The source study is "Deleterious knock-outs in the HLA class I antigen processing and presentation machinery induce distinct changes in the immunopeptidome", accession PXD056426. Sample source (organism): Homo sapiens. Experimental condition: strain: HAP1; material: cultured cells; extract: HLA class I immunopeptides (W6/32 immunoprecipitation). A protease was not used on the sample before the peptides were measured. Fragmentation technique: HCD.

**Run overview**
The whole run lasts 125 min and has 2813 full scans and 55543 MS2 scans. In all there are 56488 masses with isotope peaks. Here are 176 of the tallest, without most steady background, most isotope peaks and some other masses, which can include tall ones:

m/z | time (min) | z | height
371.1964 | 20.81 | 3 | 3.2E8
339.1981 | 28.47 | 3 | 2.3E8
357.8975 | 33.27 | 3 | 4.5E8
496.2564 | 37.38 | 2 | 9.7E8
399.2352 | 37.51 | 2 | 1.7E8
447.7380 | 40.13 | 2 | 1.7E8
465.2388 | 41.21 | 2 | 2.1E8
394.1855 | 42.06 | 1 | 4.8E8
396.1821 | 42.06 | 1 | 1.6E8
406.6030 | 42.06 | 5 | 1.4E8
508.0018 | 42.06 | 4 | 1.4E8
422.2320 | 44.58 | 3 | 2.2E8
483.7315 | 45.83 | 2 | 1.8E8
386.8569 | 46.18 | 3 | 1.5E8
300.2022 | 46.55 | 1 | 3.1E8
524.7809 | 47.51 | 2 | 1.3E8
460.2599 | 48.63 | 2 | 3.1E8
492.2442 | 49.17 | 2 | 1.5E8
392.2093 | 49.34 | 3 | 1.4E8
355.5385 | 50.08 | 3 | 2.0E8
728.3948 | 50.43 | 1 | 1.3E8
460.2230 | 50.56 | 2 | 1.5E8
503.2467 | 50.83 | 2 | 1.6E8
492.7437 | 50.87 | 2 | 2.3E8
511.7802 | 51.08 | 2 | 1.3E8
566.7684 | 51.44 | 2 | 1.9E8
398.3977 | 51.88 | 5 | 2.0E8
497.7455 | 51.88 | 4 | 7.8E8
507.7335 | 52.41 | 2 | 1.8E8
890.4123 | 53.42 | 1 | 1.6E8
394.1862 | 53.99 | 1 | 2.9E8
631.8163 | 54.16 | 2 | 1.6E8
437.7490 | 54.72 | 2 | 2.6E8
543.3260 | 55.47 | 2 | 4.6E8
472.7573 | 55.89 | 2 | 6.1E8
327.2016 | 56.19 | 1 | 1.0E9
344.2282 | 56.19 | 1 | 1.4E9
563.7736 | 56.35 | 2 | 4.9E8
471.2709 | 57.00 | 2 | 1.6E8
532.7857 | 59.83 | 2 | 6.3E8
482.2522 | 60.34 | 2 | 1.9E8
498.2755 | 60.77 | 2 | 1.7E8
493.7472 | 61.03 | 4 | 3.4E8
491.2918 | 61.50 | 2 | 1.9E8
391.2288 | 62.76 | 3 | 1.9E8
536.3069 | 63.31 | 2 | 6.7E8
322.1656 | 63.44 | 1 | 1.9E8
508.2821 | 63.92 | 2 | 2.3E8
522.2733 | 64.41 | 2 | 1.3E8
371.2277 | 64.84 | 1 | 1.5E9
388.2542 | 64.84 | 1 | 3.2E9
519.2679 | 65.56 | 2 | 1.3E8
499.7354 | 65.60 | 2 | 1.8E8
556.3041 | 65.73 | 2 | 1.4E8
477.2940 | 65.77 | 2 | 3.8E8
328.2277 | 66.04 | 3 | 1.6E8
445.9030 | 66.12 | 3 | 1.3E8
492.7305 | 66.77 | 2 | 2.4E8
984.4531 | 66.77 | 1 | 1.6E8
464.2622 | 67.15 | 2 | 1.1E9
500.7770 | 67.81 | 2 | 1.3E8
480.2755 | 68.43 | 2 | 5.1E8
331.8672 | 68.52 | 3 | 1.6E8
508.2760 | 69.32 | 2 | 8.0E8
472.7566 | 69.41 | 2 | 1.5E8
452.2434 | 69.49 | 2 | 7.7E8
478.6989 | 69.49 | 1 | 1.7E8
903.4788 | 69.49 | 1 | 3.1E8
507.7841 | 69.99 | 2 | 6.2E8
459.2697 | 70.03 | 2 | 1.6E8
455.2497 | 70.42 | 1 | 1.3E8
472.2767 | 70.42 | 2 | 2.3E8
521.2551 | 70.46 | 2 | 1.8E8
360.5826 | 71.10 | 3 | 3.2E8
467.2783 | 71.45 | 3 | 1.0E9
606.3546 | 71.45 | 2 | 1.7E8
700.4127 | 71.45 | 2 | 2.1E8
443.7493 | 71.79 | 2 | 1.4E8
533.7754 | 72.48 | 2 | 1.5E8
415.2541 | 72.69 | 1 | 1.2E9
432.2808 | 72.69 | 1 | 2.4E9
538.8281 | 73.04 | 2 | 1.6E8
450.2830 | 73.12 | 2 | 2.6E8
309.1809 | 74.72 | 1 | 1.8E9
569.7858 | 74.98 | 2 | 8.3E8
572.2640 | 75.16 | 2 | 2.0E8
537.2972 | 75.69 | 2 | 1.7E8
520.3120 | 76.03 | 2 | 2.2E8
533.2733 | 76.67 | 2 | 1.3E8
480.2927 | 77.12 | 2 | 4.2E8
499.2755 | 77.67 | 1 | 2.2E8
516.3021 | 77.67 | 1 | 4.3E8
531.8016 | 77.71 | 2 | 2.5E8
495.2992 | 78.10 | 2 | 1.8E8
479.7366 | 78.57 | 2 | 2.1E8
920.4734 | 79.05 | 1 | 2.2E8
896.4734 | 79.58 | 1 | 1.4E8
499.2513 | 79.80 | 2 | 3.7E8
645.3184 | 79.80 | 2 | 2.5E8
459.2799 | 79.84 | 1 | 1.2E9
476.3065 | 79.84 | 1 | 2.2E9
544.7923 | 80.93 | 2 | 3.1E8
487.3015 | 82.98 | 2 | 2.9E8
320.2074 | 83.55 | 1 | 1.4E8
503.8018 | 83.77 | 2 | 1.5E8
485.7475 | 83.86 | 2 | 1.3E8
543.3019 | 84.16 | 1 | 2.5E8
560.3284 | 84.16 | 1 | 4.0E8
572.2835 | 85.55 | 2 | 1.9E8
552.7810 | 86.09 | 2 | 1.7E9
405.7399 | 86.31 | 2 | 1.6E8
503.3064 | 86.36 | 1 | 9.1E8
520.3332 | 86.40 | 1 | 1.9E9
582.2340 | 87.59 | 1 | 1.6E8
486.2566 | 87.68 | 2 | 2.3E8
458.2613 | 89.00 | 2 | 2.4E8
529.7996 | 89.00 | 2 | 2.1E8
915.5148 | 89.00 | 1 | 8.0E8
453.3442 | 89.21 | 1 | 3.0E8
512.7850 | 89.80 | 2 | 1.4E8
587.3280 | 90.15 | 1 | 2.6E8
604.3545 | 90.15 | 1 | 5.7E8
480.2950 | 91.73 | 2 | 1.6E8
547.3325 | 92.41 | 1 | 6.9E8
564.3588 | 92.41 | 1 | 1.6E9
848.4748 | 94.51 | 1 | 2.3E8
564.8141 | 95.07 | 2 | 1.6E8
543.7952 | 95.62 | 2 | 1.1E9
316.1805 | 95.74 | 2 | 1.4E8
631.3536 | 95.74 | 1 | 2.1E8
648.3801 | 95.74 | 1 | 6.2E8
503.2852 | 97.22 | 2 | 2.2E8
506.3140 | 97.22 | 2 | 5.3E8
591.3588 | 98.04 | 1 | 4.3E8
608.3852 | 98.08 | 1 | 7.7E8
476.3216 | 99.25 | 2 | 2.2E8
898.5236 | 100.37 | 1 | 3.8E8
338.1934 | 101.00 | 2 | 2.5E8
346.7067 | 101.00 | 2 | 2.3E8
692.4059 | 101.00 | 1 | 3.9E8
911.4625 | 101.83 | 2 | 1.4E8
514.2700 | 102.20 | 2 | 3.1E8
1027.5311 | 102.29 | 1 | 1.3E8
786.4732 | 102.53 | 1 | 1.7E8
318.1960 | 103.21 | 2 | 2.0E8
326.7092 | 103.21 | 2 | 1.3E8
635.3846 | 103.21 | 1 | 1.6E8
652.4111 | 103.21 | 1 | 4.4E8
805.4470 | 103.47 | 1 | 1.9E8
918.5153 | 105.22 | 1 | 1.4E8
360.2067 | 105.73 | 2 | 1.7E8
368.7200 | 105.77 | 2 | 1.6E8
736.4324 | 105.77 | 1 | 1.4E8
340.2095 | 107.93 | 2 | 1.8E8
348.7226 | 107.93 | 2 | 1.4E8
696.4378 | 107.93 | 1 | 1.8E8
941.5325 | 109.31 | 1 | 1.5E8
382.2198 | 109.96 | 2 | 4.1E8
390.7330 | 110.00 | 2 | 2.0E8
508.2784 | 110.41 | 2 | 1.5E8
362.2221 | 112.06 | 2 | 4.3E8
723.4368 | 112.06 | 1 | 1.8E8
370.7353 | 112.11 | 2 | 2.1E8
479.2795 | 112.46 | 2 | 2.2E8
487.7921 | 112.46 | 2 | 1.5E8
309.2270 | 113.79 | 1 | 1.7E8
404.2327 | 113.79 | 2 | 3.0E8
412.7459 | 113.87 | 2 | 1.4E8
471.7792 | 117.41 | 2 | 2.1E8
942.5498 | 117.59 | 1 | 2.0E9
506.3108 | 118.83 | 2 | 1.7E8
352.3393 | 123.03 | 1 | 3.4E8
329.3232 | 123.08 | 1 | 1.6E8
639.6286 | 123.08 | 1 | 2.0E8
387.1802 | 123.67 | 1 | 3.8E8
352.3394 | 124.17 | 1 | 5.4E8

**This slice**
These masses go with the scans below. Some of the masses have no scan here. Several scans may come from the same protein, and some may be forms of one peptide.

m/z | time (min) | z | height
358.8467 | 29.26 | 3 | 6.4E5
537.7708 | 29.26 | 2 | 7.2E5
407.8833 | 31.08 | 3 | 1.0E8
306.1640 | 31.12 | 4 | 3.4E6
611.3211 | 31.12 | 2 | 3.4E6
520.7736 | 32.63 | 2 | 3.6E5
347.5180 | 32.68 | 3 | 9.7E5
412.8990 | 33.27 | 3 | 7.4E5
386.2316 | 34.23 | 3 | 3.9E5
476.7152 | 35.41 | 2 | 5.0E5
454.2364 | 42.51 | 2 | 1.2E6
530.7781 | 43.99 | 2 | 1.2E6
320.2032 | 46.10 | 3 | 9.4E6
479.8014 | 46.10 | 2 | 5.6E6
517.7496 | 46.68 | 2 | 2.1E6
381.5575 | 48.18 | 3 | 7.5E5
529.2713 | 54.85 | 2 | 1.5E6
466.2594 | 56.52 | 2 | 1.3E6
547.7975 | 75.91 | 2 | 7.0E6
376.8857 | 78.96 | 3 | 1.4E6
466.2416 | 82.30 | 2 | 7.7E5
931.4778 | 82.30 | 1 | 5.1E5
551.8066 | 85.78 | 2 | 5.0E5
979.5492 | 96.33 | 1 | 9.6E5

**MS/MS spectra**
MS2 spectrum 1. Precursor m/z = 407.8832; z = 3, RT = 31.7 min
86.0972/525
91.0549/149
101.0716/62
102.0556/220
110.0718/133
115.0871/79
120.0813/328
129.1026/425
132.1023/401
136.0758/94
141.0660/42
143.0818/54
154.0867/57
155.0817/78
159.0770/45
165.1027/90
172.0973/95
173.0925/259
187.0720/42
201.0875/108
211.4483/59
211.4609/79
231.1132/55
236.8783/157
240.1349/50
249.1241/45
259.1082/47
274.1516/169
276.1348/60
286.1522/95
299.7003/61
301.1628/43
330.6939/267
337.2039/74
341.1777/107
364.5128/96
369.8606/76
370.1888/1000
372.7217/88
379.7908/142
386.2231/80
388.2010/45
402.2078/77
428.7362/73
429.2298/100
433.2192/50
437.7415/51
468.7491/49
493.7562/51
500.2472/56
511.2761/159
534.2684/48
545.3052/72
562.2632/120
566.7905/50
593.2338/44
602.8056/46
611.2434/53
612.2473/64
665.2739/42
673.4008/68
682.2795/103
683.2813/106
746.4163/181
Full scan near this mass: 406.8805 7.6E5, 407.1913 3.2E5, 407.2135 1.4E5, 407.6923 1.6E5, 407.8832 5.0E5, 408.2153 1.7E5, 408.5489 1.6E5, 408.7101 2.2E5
Sequences that fit:
1) REFEERRSL (fairly confident)
From: U3 small nucleolar RNA-associated protein 14 homolog A (UTP14A, Q9BVJ6)
Peak identities: y1 at 132.1023, y5++ at 330.6939, y7++ at 468.7491, b2 at 286.1522, b3 at 433.2192, b4 at 562.2632, a4 at 534.2684, precursor-NH3+++ at 402.2078, imm. L/I at 86.0972, imm. E at 102.0556, imm. F at 120.0813

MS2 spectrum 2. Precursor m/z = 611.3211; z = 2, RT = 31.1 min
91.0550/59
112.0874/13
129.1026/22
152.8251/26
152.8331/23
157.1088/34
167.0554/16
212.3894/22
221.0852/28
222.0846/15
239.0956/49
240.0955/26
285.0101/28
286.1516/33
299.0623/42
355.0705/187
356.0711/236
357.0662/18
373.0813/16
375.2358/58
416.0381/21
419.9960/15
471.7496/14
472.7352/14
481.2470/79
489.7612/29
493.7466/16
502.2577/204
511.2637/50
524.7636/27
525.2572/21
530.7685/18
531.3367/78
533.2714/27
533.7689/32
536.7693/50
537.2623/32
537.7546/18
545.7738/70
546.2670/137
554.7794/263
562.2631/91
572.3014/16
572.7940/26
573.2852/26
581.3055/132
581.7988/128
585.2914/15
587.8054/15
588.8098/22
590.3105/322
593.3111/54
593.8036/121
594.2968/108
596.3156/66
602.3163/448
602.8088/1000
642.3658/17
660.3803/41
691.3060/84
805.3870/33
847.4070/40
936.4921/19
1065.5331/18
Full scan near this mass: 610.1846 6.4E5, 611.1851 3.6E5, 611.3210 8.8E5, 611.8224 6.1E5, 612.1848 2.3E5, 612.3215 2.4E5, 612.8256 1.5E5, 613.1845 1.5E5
Sequences that fit:
1) REFEERRSL (confident)
From: U3 small nucleolar RNA-associated protein 14 homolog A (UTP14A, Q9BVJ6)
Peak identities: y3 at 375.2358, y4 at 531.3367, y5 at 660.3803, y7 at 936.4921, y8 at 1065.5331, y8++ at 533.2714, b2 at 286.1516, b4 at 562.2631, b5 at 691.3060, b6 at 847.4070, b7++ at 502.2577, b8++ at 545.7738, y5-H2O at 642.3658, b7-NH3++ at 493.7466, b8-H2O++ at 536.7693, b8-NH3++ at 537.2623, precursor-H2O++ at 602.3163, precursor-NH3++ at 602.8088, imm. R-NH3 at 112.0874, y8++ iso1 at 533.7689

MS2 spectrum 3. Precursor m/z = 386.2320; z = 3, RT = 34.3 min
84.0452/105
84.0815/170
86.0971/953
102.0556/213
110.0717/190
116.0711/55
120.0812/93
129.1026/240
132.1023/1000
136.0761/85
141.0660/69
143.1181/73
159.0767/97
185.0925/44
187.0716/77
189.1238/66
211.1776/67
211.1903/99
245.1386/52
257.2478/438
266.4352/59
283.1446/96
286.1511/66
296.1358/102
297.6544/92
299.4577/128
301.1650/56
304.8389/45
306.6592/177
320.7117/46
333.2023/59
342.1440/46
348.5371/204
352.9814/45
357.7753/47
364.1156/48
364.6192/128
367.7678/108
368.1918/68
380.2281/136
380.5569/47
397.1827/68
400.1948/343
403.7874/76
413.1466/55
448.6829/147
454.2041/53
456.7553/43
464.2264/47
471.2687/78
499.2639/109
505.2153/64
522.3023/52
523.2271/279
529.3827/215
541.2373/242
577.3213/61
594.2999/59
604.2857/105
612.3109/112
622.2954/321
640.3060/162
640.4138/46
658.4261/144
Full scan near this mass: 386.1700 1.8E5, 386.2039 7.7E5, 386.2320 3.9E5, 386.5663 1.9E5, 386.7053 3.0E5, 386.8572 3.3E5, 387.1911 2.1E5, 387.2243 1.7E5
Sequences that fit:
1) RENVEKRIL (confident)
From: Transmembrane 9 superfamily member 1 (TM9SF1, O15321)
Peak identities: y1 at 132.1023, y4 at 529.3827, y5 at 658.4261, b2 at 286.1511, b3 at 400.1948, b4 at 499.2639, b7++ at 456.7553, y5-H2O at 640.4138, y5-H2O++ at 320.7117, a4 at 471.2687, precursor-H2O+++ at 380.2281, precursor-NH3+++ at 380.5569, imm. E-H2O at 84.0452, imm. K-NH3 at 84.0815, imm. L/I at 86.0971, imm. E at 102.0556

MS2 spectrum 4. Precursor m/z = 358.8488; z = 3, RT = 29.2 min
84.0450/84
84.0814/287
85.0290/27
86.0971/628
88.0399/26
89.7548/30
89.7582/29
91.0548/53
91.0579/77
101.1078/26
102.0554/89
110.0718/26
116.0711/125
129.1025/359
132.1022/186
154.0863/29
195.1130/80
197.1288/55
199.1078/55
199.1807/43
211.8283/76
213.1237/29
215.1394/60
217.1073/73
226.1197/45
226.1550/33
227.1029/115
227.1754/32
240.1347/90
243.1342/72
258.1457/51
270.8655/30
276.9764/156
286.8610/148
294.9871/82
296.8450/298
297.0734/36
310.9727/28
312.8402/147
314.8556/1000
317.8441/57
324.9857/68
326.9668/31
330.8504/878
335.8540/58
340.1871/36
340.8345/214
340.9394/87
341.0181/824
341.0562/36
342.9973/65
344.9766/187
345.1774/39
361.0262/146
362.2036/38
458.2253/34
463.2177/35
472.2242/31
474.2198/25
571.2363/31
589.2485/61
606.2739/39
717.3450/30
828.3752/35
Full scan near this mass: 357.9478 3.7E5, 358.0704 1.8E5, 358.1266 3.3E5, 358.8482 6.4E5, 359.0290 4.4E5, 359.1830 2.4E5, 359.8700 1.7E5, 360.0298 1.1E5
Sequences that fit:
1) KESEDKPEI (confident)
From: Heat shock protein HSP 90-alpha (HSP90AA1, P07900)
Peak identities: y1 at 132.1022, b2 at 258.1457, b3 at 345.1774, b4 at 474.2198, b5 at 589.2485, b6 at 717.3450, b8++ at 472.2242, y2-H2O at 243.1342, y3-H2O at 340.1871, b2-H2O at 240.1347, b5-H2O at 571.2363, b8-H2O++ at 463.2177, a1 at 101.1078, imm. E-H2O at 84.0450, imm. K-NH3 at 84.0814, imm. L/I at 86.0971, imm. D at 88.0399, imm. E at 102.0554

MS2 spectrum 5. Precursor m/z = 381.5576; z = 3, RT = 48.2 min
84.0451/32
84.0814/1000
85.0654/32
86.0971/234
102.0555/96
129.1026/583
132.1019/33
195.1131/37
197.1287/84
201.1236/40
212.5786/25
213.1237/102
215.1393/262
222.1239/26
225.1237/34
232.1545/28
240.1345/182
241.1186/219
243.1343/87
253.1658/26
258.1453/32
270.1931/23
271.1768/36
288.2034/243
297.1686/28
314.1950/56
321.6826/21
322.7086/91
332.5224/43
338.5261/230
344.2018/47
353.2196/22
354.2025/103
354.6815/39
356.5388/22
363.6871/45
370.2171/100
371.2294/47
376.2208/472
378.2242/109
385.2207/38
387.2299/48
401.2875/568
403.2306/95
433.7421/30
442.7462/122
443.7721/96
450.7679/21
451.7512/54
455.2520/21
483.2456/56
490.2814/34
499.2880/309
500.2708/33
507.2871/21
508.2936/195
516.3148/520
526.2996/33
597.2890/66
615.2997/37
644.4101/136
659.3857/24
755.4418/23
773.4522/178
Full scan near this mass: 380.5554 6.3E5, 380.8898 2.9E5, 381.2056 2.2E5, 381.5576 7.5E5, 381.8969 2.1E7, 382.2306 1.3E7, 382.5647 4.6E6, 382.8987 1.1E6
Sequences that fit:
1) QQIEKDILR (confident)
From: Adenomatous polyposis coli protein (APC, P25054)
Peak identities: y2 at 288.2034, y3 at 401.2875, y4 at 516.3148, y5 at 644.4101, y5++ at 322.7086, y6 at 773.4522, y6++ at 387.2299, y7++ at 443.7721, y2-H2O at 270.1931, y2-NH3 at 271.1768, y4-NH3 at 499.2880, y5-NH3++ at 314.1950, y6-H2O at 755.4418, y6-H2O++ at 378.2242, IEK-H2O internal at 353.2196, IEK internal at 371.2294, imm. E-H2O at 84.0451, imm. K-NH3 at 84.0814, imm. L/I at 86.0971, imm. E at 102.0555

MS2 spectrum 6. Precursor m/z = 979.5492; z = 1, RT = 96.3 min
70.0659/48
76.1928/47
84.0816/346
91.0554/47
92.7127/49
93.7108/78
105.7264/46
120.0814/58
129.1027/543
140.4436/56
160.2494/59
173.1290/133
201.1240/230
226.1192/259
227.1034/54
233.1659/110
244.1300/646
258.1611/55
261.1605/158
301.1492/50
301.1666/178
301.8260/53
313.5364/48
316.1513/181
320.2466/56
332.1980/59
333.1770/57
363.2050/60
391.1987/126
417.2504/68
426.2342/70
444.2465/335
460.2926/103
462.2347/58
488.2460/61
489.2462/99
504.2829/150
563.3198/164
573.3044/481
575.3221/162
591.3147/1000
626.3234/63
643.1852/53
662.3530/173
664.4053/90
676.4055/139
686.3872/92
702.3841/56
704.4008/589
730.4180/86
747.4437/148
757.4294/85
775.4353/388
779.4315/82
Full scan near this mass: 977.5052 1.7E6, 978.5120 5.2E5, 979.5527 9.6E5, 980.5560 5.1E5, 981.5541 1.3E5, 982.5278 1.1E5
Sequences that fit:
1) SLDKFLASV (confident)
From: Hemoglobin subunit alpha (HBA1, P69905) (or a close relative)
Peak identities: y6 at 664.4053, y7 at 779.4315, b2 at 201.1240, b3 at 316.1513, b4 at 444.2465, b5 at 591.3147, b6 at 704.4008, b7 at 775.4353, b4-H2O at 426.2342, b5-H2O at 573.3044, b6-H2O at 686.3872, b7-H2O at 757.4294, a2 at 173.1290, a5 at 563.3198, a6 at 676.4055, a7 at 747.4437, FL-CO internal at 233.1659, DK internal at 244.1300, FL internal at 261.1605, FLA internal at 332.1980, DKF internal at 391.1987, KFLA internal at 460.2926, LDKF internal at 504.2829, imm. K-NH3 at 84.0816, imm. F at 120.0814

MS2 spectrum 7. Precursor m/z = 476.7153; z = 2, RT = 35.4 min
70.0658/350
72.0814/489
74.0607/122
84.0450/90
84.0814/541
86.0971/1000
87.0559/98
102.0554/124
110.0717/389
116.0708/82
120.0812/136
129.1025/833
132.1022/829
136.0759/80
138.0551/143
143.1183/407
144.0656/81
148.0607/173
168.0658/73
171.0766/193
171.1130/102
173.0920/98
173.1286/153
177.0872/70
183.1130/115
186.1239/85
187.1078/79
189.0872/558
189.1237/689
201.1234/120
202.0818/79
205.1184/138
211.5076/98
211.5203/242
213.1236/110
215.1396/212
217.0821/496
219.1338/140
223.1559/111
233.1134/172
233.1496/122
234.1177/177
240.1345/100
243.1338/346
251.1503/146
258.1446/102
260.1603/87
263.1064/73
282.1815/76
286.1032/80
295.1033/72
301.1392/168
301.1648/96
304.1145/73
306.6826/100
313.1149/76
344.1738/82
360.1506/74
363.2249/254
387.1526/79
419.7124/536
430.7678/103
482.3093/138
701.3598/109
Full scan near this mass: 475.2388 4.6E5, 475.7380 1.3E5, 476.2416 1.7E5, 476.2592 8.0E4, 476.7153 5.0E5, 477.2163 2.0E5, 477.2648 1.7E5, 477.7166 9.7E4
Sequences that fit:
1) SESTSSNAGL (confident)
From: Adrenocortical dysplasia protein homolog (ACD, Q96AP0)
Peak identities: y1 at 132.1022, y2 at 189.1237, y3 at 260.1603, b2 at 217.0821, b3 at 304.1145, y2-H2O at 171.1130, b3-H2O at 286.1032, b4-H2O at 387.1526, a2 at 189.0872, SSNA internal at 360.1506, imm. T at 74.0607, imm. E-H2O at 84.0450, imm. L/I at 86.0971, imm. N at 87.0559, imm. E at 102.0554

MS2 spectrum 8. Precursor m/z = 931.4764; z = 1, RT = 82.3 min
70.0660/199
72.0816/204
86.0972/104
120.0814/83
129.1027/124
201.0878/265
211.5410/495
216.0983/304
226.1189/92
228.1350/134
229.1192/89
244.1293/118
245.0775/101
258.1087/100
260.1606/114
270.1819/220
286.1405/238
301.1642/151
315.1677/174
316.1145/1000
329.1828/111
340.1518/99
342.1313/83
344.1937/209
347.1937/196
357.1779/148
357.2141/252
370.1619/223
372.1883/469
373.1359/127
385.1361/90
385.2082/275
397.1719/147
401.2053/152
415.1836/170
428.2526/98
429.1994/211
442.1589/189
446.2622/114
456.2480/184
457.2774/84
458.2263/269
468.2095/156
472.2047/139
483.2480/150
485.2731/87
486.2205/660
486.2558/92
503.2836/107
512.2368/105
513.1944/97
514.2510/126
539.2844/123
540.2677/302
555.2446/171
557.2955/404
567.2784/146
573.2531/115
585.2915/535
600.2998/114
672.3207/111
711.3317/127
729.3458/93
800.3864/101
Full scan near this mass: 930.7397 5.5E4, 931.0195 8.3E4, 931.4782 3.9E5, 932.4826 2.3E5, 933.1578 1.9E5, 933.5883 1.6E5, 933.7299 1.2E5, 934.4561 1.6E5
Sequences that fit:
1) AEDLGVSGAL (confident)
From: C-1-tetrahydrofolate synthase, cytoplasmic (MTHFD1, P11586)
Peak identities: y3 at 260.1606, y4 at 347.1937, y5 at 446.2622, y6 at 503.2836, b2 at 201.0878, b3 at 316.1145, b4 at 429.1994, b5 at 486.2205, b6 at 585.2915, b7 at 672.3207, b8 at 729.3458, b9 at 800.3864, y4-H2O at 329.1828, y5-H2O at 428.2526, y6-H2O at 485.2731, b5-H2O at 468.2095, b6-H2O at 567.2784, b8-H2O at 711.3317, a4 at 401.2053, a5 at 458.2263, a6 at 557.2955, SGA internal at 216.0983, GVS-H2O internal at 226.1189, GVS internal at 244.1293, LGV internal at 270.1819, DLG internal at 286.1405, VSGA internal at 315.1677, LGVS internal at 357.2141, DLGV internal at 385.2082, EDLG internal at 415.1836, imm. V at 72.0816, imm. L/I at 86.0972

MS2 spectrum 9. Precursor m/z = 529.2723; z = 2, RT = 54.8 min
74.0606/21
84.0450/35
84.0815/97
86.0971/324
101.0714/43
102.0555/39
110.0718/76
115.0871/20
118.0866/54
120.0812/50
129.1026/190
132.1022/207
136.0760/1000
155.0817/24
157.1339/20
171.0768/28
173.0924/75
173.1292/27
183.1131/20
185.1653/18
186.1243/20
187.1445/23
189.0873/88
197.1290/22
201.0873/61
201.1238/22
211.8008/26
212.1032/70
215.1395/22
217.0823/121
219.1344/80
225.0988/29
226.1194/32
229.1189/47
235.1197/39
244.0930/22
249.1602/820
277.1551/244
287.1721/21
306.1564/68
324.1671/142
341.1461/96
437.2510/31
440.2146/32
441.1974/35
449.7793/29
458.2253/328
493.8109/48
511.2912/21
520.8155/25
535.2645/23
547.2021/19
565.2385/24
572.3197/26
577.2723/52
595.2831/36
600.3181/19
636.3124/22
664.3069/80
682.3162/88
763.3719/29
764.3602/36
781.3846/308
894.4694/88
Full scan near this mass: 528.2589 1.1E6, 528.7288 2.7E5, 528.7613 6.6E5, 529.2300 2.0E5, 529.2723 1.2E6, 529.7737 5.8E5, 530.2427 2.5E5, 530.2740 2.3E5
Sequences that fit:
1) YLVSHPNEV (confident)
From: Delta(14)-sterol reductase LBR (LBR, Q14739)
Peak identities: y1 at 118.0866, y4 at 458.2253, y5 at 595.2831, y6 at 682.3162, y7 at 781.3846, y8 at 894.4694, b2 at 277.1551, b5 at 600.3181, y2-H2O at 229.1189, y4-H2O at 440.2146, y4-NH3 at 441.1974, y5-H2O at 577.2723, y6-H2O at 664.3069, y7-H2O at 763.3719, y7-NH3 at 764.3602, a2 at 249.1602, a5 at 572.3197, PN internal at 212.1032, SH internal at 225.0988, HP internal at 235.1197, NE internal at 244.0930, VSH-H2O internal at 306.1564, VSH internal at 324.1671, PNE internal at 341.1461, LVSH internal at 437.2510, imm. E-H2O at 84.0450, imm. L/I at 86.0971, imm. E at 102.0555, imm. H at 110.0718, imm. Y at 136.0760

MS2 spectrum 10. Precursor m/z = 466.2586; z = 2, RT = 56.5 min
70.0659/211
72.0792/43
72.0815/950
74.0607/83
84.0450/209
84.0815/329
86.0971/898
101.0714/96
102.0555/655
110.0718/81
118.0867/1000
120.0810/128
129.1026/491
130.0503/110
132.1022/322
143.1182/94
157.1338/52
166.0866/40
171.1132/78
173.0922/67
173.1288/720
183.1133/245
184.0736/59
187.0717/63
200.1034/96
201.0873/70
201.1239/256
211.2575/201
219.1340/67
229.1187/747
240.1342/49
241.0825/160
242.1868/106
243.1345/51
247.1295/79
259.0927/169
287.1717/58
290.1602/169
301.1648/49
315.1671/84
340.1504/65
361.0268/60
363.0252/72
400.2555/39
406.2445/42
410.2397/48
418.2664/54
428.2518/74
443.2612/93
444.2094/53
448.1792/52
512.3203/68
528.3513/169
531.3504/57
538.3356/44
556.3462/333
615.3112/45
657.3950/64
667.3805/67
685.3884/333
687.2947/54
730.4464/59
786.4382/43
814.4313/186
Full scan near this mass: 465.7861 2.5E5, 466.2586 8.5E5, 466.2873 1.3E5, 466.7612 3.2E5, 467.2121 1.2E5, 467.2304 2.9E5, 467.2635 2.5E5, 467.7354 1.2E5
Sequences that fit:
1) KEGKLEEV (leaning)
2) KSQVLEEV (doubtful)
From: Growth hormone receptor (GHR, P10912), if the peptide is right
Peak identities (top candidate): y1 at 118.0867, y2 at 247.1295, b3 at 315.1671, b4 at 443.2612, b5 at 556.3462, b6 at 685.3884, b7 at 814.4313, y2-H2O at 229.1187, b2-H2O at 240.1342, b5-H2O at 538.3356, b6-H2O at 667.3805, a3 at 287.1717, a5 at 528.3513, a6 at 657.3950, a7 at 786.4382, EG internal at 187.0717, EE-H2O internal at 241.0825, KL internal at 242.1868, LE internal at 243.1345, EE internal at 259.0927, EGKL internal at 428.2518, imm. V at 72.0815, imm. E-H2O at 84.0450, imm. K-NH3 at 84.0815, imm. L/I at 86.0971, imm. E at 102.0555

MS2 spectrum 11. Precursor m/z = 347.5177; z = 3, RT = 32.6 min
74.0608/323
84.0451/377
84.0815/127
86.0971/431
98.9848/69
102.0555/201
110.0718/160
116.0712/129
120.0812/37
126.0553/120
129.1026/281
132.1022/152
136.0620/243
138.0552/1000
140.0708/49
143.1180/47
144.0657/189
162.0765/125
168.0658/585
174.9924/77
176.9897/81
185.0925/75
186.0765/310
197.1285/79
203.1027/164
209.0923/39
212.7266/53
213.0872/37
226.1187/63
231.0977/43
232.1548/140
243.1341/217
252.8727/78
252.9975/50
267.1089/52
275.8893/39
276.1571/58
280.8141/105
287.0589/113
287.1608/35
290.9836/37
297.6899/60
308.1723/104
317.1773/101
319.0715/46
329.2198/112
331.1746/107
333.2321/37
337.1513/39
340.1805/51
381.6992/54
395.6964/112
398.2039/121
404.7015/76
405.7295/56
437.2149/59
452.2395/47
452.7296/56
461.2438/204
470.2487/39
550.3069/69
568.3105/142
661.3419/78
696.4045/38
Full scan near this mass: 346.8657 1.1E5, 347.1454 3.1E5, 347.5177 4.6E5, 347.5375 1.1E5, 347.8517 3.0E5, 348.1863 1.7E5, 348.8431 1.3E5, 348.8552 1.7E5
Sequences that fit:
1) TENKGIHEL (confident)
From: Bromodomain-containing protein 8 (BRD8, Q9H0E9)
Peak identities: y1 at 132.1022, y3 at 398.2039, y5 at 568.3105, y6 at 696.4045, y7++ at 405.7295, y8++ at 470.2487, b2 at 231.0977, y2-H2O at 243.1341, y8-H2O++ at 461.2438, b2-H2O at 213.0872, b7-H2O++ at 381.6992, a1 at 74.0608, a2 at 203.1027, GIH internal at 308.1723, GIHE internal at 437.2149, imm. E-H2O at 84.0451, imm. K-NH3 at 84.0815, imm. L/I at 86.0971, imm. E at 102.0555, imm. H at 110.0718

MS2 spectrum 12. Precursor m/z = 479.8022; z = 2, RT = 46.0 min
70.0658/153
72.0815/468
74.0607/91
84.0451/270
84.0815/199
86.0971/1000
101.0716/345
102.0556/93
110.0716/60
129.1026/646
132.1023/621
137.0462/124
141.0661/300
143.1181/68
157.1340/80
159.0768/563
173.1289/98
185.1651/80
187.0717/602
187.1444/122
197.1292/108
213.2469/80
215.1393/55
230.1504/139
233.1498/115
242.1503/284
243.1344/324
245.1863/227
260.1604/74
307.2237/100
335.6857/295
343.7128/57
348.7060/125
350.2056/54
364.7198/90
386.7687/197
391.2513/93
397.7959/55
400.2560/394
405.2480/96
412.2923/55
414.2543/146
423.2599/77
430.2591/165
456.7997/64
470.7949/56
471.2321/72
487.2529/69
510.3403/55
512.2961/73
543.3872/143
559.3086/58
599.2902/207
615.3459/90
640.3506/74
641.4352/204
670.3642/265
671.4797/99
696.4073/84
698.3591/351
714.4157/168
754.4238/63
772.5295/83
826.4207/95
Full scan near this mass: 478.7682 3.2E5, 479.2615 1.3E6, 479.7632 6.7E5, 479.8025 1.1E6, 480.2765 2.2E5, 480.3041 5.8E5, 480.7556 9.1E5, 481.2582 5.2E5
Sequences that fit:
1) GETKAKVLL (confident)
From: C-1-tetrahydrofolate synthase, cytoplasmic (MTHFD1, P11586)
Peak identities: y1 at 132.1023, y2 at 245.1863, y5 at 543.3872, y6 at 671.4797, y7 at 772.5295, y7++ at 386.7687, b2 at 187.0717, b5 at 487.2529, b6 at 615.3459, b7 at 714.4157, b8++ at 414.2543, b7-H2O at 696.4073, b7-H2O++ at 348.7060, b8-H2O++ at 405.2480, a2 at 159.0768, precursor-H2O++ at 470.7949, TK internal at 230.1504, AKVL internal at 412.2923, imm. V at 72.0815, imm. T at 74.0607, imm. E-H2O at 84.0451, imm. K-NH3 at 84.0815, imm. L/I at 86.0971, imm. E at 102.0556

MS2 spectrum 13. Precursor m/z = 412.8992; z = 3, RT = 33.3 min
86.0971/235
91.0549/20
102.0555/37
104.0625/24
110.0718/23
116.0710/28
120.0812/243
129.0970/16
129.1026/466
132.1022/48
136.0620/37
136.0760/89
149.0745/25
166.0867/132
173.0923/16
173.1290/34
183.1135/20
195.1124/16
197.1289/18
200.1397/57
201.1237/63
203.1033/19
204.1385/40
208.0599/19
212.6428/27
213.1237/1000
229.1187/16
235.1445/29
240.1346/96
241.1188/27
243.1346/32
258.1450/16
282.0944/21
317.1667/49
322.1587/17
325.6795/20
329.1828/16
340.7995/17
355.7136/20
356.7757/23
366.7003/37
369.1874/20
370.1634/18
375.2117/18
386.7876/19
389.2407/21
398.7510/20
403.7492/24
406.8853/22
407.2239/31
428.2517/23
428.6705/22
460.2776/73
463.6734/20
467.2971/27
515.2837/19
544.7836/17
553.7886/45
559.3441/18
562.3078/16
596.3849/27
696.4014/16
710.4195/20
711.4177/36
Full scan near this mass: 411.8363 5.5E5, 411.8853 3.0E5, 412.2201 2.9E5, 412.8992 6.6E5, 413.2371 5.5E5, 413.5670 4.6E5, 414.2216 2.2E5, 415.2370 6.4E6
Sequences that fit:
1) KEEKYVAKEL (confident)
From: Delta(14)-sterol reductase LBR (LBR, Q14739)
Peak identities: y1 at 132.1022, y3 at 389.2407, y4 at 460.2776, y5 at 559.3441, b2 at 258.1450, b4 at 515.2837, y2-H2O at 243.1346, b2-H2O at 240.1346, b2-NH3 at 241.1188, b3-NH3 at 370.1634, b9-NH3++ at 544.7836, precursor-NH3+++ at 407.2239, imm. L/I at 86.0971, imm. E at 102.0555, imm. Y at 136.0760

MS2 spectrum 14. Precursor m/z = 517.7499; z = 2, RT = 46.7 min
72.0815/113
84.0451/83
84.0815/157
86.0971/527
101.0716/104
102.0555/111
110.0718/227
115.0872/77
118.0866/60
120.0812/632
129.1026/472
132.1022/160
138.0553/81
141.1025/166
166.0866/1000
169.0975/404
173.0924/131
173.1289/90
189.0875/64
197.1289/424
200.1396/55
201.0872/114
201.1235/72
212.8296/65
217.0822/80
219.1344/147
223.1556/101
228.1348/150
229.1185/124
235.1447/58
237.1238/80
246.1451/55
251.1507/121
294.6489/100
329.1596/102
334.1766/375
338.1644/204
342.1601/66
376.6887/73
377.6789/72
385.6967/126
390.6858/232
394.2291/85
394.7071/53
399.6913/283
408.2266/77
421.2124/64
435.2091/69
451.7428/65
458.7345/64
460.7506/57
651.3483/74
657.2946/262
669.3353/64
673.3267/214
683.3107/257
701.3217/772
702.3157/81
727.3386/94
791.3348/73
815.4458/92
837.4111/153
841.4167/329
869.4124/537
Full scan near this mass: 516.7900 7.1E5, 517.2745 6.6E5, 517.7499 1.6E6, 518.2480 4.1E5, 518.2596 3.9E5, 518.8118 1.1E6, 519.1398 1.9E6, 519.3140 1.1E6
Sequences that fit:
1) AEERGGTPAF (fairly confident)
From: PDZ and LIM domain protein 2 (PDLIM2, Q96JY6)
Peak identities: y1 at 166.0866, y2 at 237.1238, y3 at 334.1766, b2 at 201.0872, b7 at 701.3217, b8++ at 399.6913, b9 at 869.4124, b9++ at 435.2091, b7-H2O at 683.3107, b7-H2O++ at 342.1601, b8-H2O++ at 390.6858, a2 at 173.0924, a7 at 673.3267, a9 at 841.4167, imm. E-H2O at 84.0451, imm. E at 102.0555, imm. F at 120.0812

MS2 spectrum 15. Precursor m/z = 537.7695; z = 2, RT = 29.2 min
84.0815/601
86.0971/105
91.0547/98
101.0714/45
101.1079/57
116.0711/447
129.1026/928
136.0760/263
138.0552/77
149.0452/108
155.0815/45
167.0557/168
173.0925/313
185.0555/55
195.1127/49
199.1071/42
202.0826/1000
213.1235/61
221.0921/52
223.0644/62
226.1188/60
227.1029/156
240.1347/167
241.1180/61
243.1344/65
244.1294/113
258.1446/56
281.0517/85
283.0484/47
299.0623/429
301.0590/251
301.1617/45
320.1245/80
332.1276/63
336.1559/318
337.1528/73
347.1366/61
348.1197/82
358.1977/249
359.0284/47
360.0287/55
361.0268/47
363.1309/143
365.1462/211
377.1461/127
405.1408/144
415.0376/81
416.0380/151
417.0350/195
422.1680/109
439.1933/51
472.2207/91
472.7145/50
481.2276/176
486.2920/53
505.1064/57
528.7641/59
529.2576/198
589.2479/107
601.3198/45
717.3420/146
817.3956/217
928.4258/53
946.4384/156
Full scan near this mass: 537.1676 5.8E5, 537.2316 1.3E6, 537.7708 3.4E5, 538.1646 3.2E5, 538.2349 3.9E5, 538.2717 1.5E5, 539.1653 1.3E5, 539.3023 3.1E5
The same neutral mass as scan 4, in a different charge state and at about the same time. The peaks in common include that scan's b2, b5, b6 and b8++.
Sequences that fit:
1) KESEDKPEI (confident)
From: Heat shock protein HSP 90-alpha (HSP90AA1, P07900)
Peak identities: y3 at 358.1977, y4 at 486.2920, y5 at 601.3198, y5++ at 301.1617, y7 at 817.3956, y8 at 946.4384, b2 at 258.1446, b5 at 589.2479, b6 at 717.3420, b8++ at 472.2207, y2-H2O at 243.1344, y8-H2O at 928.4258, b2-H2O at 240.1347, b2-NH3 at 241.1180, a1 at 101.1079, precursor-H2O++ at 528.7641, precursor-NH3++ at 529.2576, imm. K-NH3 at 84.0815, imm. L/I at 86.0971

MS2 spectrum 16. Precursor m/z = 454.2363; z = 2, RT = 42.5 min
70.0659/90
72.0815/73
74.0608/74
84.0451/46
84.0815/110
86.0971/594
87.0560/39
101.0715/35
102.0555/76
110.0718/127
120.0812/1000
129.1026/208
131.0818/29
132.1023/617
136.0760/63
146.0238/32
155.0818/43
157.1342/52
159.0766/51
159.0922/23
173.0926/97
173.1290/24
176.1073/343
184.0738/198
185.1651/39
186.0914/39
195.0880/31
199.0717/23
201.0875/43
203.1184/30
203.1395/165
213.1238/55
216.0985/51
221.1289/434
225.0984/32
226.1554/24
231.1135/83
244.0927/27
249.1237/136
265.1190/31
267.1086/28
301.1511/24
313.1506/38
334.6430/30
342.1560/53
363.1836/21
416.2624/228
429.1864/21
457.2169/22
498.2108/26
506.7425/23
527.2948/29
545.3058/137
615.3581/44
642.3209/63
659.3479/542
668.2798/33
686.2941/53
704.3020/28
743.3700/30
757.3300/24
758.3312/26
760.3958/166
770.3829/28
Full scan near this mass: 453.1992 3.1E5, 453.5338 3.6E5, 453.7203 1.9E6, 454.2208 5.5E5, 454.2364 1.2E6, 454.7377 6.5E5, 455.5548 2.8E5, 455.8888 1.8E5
Sequences that fit:
1) FTNEGRAL (confident)
From: Transmembrane protein 43 (TMEM43, Q9BTV4)
Peak identities: y1 at 132.1023, y2 at 203.1395, y4 at 416.2624, y5 at 545.3058, y6 at 659.3479, y7 at 760.3958, b2 at 249.1237, y5-H2O at 527.2948, y6-NH3 at 642.3209, y7-NH3 at 743.3700, b2-H2O at 231.1135, a2 at 221.1289, TN internal at 216.0985, NE internal at 244.0927, NEGR internal at 457.2169, imm. T at 74.0608, imm. E-H2O at 84.0451, imm. L/I at 86.0971, imm. N at 87.0560, imm. E at 102.0555, imm. F at 120.0812

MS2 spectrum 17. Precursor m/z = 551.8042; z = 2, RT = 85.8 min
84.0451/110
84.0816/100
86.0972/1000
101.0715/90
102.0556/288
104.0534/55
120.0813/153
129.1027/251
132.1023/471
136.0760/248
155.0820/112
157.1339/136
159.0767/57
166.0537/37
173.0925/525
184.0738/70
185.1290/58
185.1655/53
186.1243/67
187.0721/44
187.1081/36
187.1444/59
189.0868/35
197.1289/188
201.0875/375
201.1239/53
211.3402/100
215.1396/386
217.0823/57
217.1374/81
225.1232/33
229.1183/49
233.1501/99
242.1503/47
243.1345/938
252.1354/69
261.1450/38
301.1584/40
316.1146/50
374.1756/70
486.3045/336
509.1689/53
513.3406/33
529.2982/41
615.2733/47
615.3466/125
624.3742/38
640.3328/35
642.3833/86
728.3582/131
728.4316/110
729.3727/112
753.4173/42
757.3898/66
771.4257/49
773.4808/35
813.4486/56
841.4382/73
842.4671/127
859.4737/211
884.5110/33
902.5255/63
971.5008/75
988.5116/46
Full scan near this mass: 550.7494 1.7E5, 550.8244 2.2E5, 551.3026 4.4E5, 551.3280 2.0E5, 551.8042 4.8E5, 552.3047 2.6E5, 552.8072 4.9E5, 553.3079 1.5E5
Sequences that fit:
1) AEEGKTLLEL (confident)
From: Sarcoplasmic/endoplasmic reticulum calcium ATPase 2 (ATP2A2, P16615)
Peak identities: y1 at 132.1023, y2 at 261.1450, y7 at 773.4808, y8 at 902.5255, b2 at 201.0875, b7 at 729.3727, b8 at 842.4671, b9 at 971.5008, y2-H2O at 243.1345, y8-H2O at 884.5110, a2 at 173.0925, EG-CO internal at 159.0767, GK internal at 186.1243, EG internal at 187.0721, TL-CO internal at 187.1444, TL-H2O internal at 197.1289, TL internal at 215.1396, EEG internal at 316.1146, imm. E-H2O at 84.0451, imm. K-NH3 at 84.0816, imm. L/I at 86.0972, imm. E at 102.0556

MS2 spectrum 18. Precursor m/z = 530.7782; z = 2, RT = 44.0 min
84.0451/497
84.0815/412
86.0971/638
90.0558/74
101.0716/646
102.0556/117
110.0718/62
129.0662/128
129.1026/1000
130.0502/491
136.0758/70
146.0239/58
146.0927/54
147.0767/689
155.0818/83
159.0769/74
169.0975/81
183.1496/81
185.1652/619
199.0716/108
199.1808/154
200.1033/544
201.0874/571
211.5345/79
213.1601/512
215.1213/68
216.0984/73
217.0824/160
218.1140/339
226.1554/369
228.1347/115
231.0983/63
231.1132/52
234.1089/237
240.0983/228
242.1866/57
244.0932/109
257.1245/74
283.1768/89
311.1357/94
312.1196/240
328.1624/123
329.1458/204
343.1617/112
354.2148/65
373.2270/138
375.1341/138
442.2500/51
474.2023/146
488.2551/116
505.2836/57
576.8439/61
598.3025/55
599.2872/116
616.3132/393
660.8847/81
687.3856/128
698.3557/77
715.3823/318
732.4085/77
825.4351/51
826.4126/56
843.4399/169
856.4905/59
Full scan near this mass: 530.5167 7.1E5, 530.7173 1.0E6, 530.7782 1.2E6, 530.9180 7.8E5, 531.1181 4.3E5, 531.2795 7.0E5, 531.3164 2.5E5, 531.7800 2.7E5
Sequences that fit:
1) KIMDQVQQA (confident)
From: Adenomatous polyposis coli protein (APC, P25054)
Peak identities: y1 at 90.0558, y2 at 218.1140, b2 at 242.1866, b3 at 373.2270, b4 at 488.2551, b5 at 616.3132, b6 at 715.3823, b7 at 843.4399, y2-H2O at 200.1033, y2-NH3 at 201.0874, y3-H2O at 328.1624, y3-NH3 at 329.1458, b5-H2O at 598.3025, b5-NH3 at 599.2872, b6-NH3 at 698.3557, b7-H2O at 825.4351, b7-NH3 at 826.4126, a6 at 687.3856, DQV internal at 343.1617, MDQ internal at 375.1341, MDQV internal at 474.2023, imm. Q-NH3 at 84.0451, imm. K-NH3 at 84.0815, imm. L/I at 86.0971, imm. Q at 101.0716

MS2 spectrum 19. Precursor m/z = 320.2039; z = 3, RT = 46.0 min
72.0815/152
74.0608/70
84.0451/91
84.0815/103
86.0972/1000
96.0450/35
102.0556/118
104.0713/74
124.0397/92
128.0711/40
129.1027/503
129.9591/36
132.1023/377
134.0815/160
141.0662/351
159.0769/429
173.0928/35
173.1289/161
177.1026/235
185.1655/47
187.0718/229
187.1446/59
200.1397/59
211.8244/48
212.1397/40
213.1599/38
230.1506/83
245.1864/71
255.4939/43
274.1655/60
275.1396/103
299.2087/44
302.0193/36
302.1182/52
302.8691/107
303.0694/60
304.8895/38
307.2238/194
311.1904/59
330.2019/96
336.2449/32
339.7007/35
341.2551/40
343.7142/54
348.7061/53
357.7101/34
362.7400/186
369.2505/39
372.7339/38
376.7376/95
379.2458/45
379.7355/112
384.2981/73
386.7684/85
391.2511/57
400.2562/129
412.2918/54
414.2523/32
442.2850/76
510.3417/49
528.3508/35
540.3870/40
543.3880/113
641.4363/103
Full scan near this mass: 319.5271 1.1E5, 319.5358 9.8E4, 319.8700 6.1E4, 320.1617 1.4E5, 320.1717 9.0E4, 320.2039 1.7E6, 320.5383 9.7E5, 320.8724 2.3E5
The same neutral mass as scan 12, at another charge and at about the same time. The peaks in common include scan 12's b2, b8++, y1, y2, y5 and y7++.
Sequences that fit:
1) GETKAKVLL (confident)
From: C-1-tetrahydrofolate synthase, cytoplasmic (MTHFD1, P11586)
Peak identities: y1 at 132.1023, y2 at 245.1864, y5 at 543.3880, y6++ at 336.2449, y7++ at 386.7684, b2 at 187.0718, b7++ at 357.7101, b8++ at 414.2523, y8-H2O++ at 442.2850, b7-H2O++ at 348.7061, a2 at 159.0769, AKV internal at 299.2087, KVL internal at 341.2551, AKVL internal at 412.2918, imm. V at 72.0815, imm. T at 74.0608, imm. E-H2O at 84.0451, imm. K-NH3 at 84.0815, imm. L/I at 86.0972, imm. E at 102.0556

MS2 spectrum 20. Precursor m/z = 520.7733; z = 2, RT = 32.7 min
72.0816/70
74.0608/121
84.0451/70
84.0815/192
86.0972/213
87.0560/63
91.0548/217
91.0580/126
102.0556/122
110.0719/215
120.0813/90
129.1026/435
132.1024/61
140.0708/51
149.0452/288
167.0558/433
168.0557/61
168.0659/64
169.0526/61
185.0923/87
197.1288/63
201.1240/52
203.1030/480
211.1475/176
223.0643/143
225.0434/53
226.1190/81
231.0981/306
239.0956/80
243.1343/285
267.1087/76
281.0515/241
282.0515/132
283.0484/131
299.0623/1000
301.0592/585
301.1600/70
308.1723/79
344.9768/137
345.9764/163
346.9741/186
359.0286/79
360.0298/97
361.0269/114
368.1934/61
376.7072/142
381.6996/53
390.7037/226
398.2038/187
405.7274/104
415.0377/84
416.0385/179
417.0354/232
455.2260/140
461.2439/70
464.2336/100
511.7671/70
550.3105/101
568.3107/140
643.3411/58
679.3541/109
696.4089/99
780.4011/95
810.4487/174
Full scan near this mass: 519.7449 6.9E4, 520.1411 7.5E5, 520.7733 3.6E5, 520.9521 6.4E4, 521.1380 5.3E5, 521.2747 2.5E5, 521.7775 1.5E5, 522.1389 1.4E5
The same neutral mass as scan 11, at another charge and at about the same time. The peaks in common include that scan's b2, y1, y3, y5, y6 and y7++.
Sequences that fit:
1) TENKGIHEL (confident)
From: Bromodomain-containing protein 8 (BRD8, Q9H0E9)
Peak identities: y1 at 132.1024, y3 at 398.2038, y5 at 568.3107, y6 at 696.4089, y7 at 810.4487, y7++ at 405.7274, b2 at 231.0981, b6 at 643.3411, b7 at 780.4011, b7++ at 390.7037, b8++ at 455.2260, y2-H2O at 243.1343, y8-H2O++ at 461.2439, b7-H2O++ at 381.6996, a1 at 74.0608, a2 at 203.1030, precursor-H2O++ at 511.7671, GIH internal at 308.1723, imm. E-H2O at 84.0451, imm. K-NH3 at 84.0815, imm. L/I at 86.0972, imm. N at 87.0560, imm. E at 102.0556, imm. H at 110.0719

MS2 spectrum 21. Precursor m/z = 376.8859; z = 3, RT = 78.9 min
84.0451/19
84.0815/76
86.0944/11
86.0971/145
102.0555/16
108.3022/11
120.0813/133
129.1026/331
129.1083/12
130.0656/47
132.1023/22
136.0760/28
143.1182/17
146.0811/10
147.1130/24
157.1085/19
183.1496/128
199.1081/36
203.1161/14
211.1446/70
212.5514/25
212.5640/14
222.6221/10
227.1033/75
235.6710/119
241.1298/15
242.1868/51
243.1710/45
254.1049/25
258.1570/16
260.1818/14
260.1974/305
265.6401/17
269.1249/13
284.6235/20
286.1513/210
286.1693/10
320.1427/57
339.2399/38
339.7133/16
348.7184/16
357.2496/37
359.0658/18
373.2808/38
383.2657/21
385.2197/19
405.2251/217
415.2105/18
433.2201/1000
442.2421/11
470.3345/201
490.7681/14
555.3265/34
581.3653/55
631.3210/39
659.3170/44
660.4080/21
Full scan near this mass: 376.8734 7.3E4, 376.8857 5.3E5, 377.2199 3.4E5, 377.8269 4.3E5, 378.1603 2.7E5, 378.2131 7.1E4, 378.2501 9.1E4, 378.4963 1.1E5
Sequences that fit:
1) REFPELLKP (tentative)
2) REFEPLLKP (doubtful)
3) KEQSWIPKI (doubtful)
Peak identities (top candidate): y3 at 357.2496, y4 at 470.3345, y4++ at 235.6710, y6++ at 348.7184, b2 at 286.1513, b3 at 433.2201, b4++ at 265.6401, b5 at 659.3170, y3-H2O at 339.2399, y5-H2O at 581.3653, y6-H2O++ at 339.7133, b2-NH3 at 269.1249, b3-H2O at 415.2105, a2 at 258.1570, a3 at 405.2251, a5 at 631.3210, PE-CO internal at 199.1081, PE internal at 227.1033, LK internal at 242.1868, imm. E-H2O at 84.0451, imm. K-NH3 at 84.0815, imm. L/I at 86.0971, imm. E at 102.0555, imm. F at 120.0813

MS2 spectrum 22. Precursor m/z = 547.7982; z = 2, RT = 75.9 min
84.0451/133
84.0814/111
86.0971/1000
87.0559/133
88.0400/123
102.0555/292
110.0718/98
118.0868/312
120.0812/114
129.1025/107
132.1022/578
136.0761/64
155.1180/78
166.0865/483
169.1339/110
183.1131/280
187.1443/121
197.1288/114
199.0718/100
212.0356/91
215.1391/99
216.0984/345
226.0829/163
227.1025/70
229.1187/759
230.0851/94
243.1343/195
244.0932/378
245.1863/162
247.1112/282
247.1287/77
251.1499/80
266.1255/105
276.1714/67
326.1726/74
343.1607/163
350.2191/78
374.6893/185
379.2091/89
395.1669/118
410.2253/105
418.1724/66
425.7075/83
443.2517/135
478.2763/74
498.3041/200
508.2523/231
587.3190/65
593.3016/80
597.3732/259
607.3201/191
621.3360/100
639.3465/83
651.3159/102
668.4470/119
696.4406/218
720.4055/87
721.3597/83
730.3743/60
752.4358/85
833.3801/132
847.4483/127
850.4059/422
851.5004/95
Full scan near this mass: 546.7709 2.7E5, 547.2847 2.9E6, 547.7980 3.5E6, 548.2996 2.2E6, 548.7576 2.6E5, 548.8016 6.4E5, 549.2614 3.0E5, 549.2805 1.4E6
Sequences that fit:
1) NEVLHQELL (confident)
From: Ankyrin repeat domain-containing protein 18A (ANKRD18A, Q8IVF6) (or a close relative)
Peak identities: y1 at 132.1022, y2 at 245.1863, y5 at 639.3465, y6 at 752.4358, y7 at 851.5004, b2 at 244.0932, b3 at 343.1607, b5 at 593.3016, b6 at 721.3597, b7 at 850.4059, b7++ at 425.7075, y5-H2O at 621.3360, b2-H2O at 226.0829, b7-NH3 at 833.3801, a1 at 87.0559, a2 at 216.0984, VLH internal at 350.2191, LHQ internal at 379.2091, HQE internal at 395.1669, VLHQ internal at 478.2763, LHQE internal at 508.2523, imm. E-H2O at 84.0451, imm. L/I at 86.0971, imm. E at 102.0555, imm. H at 110.0718

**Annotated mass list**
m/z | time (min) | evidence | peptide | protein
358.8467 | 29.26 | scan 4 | KESEDKPEI | HSP90AA1
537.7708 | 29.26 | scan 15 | KESEDKPEI | HSP90AA1
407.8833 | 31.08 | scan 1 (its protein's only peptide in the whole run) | REFEERRSL | UTP14A (rests on one peptide)
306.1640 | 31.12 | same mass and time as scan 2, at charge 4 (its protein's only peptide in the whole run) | REFEERRSL | UTP14A (rests on one peptide)
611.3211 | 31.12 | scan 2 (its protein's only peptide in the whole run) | REFEERRSL | UTP14A (rests on one peptide)
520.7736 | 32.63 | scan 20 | TENKGIHEL | BRD8
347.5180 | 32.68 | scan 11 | TENKGIHEL | BRD8
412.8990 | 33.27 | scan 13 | KEEKYVAKEL | LBR
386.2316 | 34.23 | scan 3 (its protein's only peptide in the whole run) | RENVEKRIL | TM9SF1 (rests on one peptide)
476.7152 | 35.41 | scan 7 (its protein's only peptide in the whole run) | SESTSSNAGL | ACD (rests on one peptide)
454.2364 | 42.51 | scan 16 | FTNEGRAL | TMEM43
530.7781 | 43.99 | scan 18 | KIMDQVQQA | APC
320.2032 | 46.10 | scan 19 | GETKAKVLL | MTHFD1
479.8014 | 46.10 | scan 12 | GETKAKVLL | MTHFD1
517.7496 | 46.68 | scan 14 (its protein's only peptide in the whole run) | AEERGGTPAF | PDLIM2 (rests on one peptide)
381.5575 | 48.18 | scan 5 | QQIEKDILR | APC
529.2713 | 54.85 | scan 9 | YLVSHPNEV | LBR
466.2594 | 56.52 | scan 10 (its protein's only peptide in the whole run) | KEGKLEEV (uncertain) | GHR, if the peptide is right (rests on one peptide)
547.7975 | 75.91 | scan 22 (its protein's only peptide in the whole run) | NEVLHQELL | ANKRD18A (or a close relative) (rests on one peptide)
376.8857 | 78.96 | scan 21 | REFPELLKP (only a guess) | -
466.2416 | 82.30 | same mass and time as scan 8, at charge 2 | AEDLGVSGAL | MTHFD1
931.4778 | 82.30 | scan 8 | AEDLGVSGAL | MTHFD1
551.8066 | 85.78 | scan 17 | AEEGKTLLEL | ATP2A2
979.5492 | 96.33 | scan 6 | SLDKFLASV | HBA1 (or a close relative)

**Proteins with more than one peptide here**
- Scans 5 and 18: 2 peptides of Adenomatous polyposis coli protein (APC, P25054). These scans cover residues 222-230 and 1745-1753 of its 2843 residues.
- Scans 8, 12 and 19: 2 peptides of C-1-tetrahydrofolate synthase, cytoplasmic (MTHFD1, P11586). These scans cover residues 349-357 and 602-611 of its 935 residues.
- Scans 9 and 13: 2 peptides of Delta(14)-sterol reductase LBR (LBR, Q14739). These scans cover residues 183-192 and 474-482 of its 615 residues.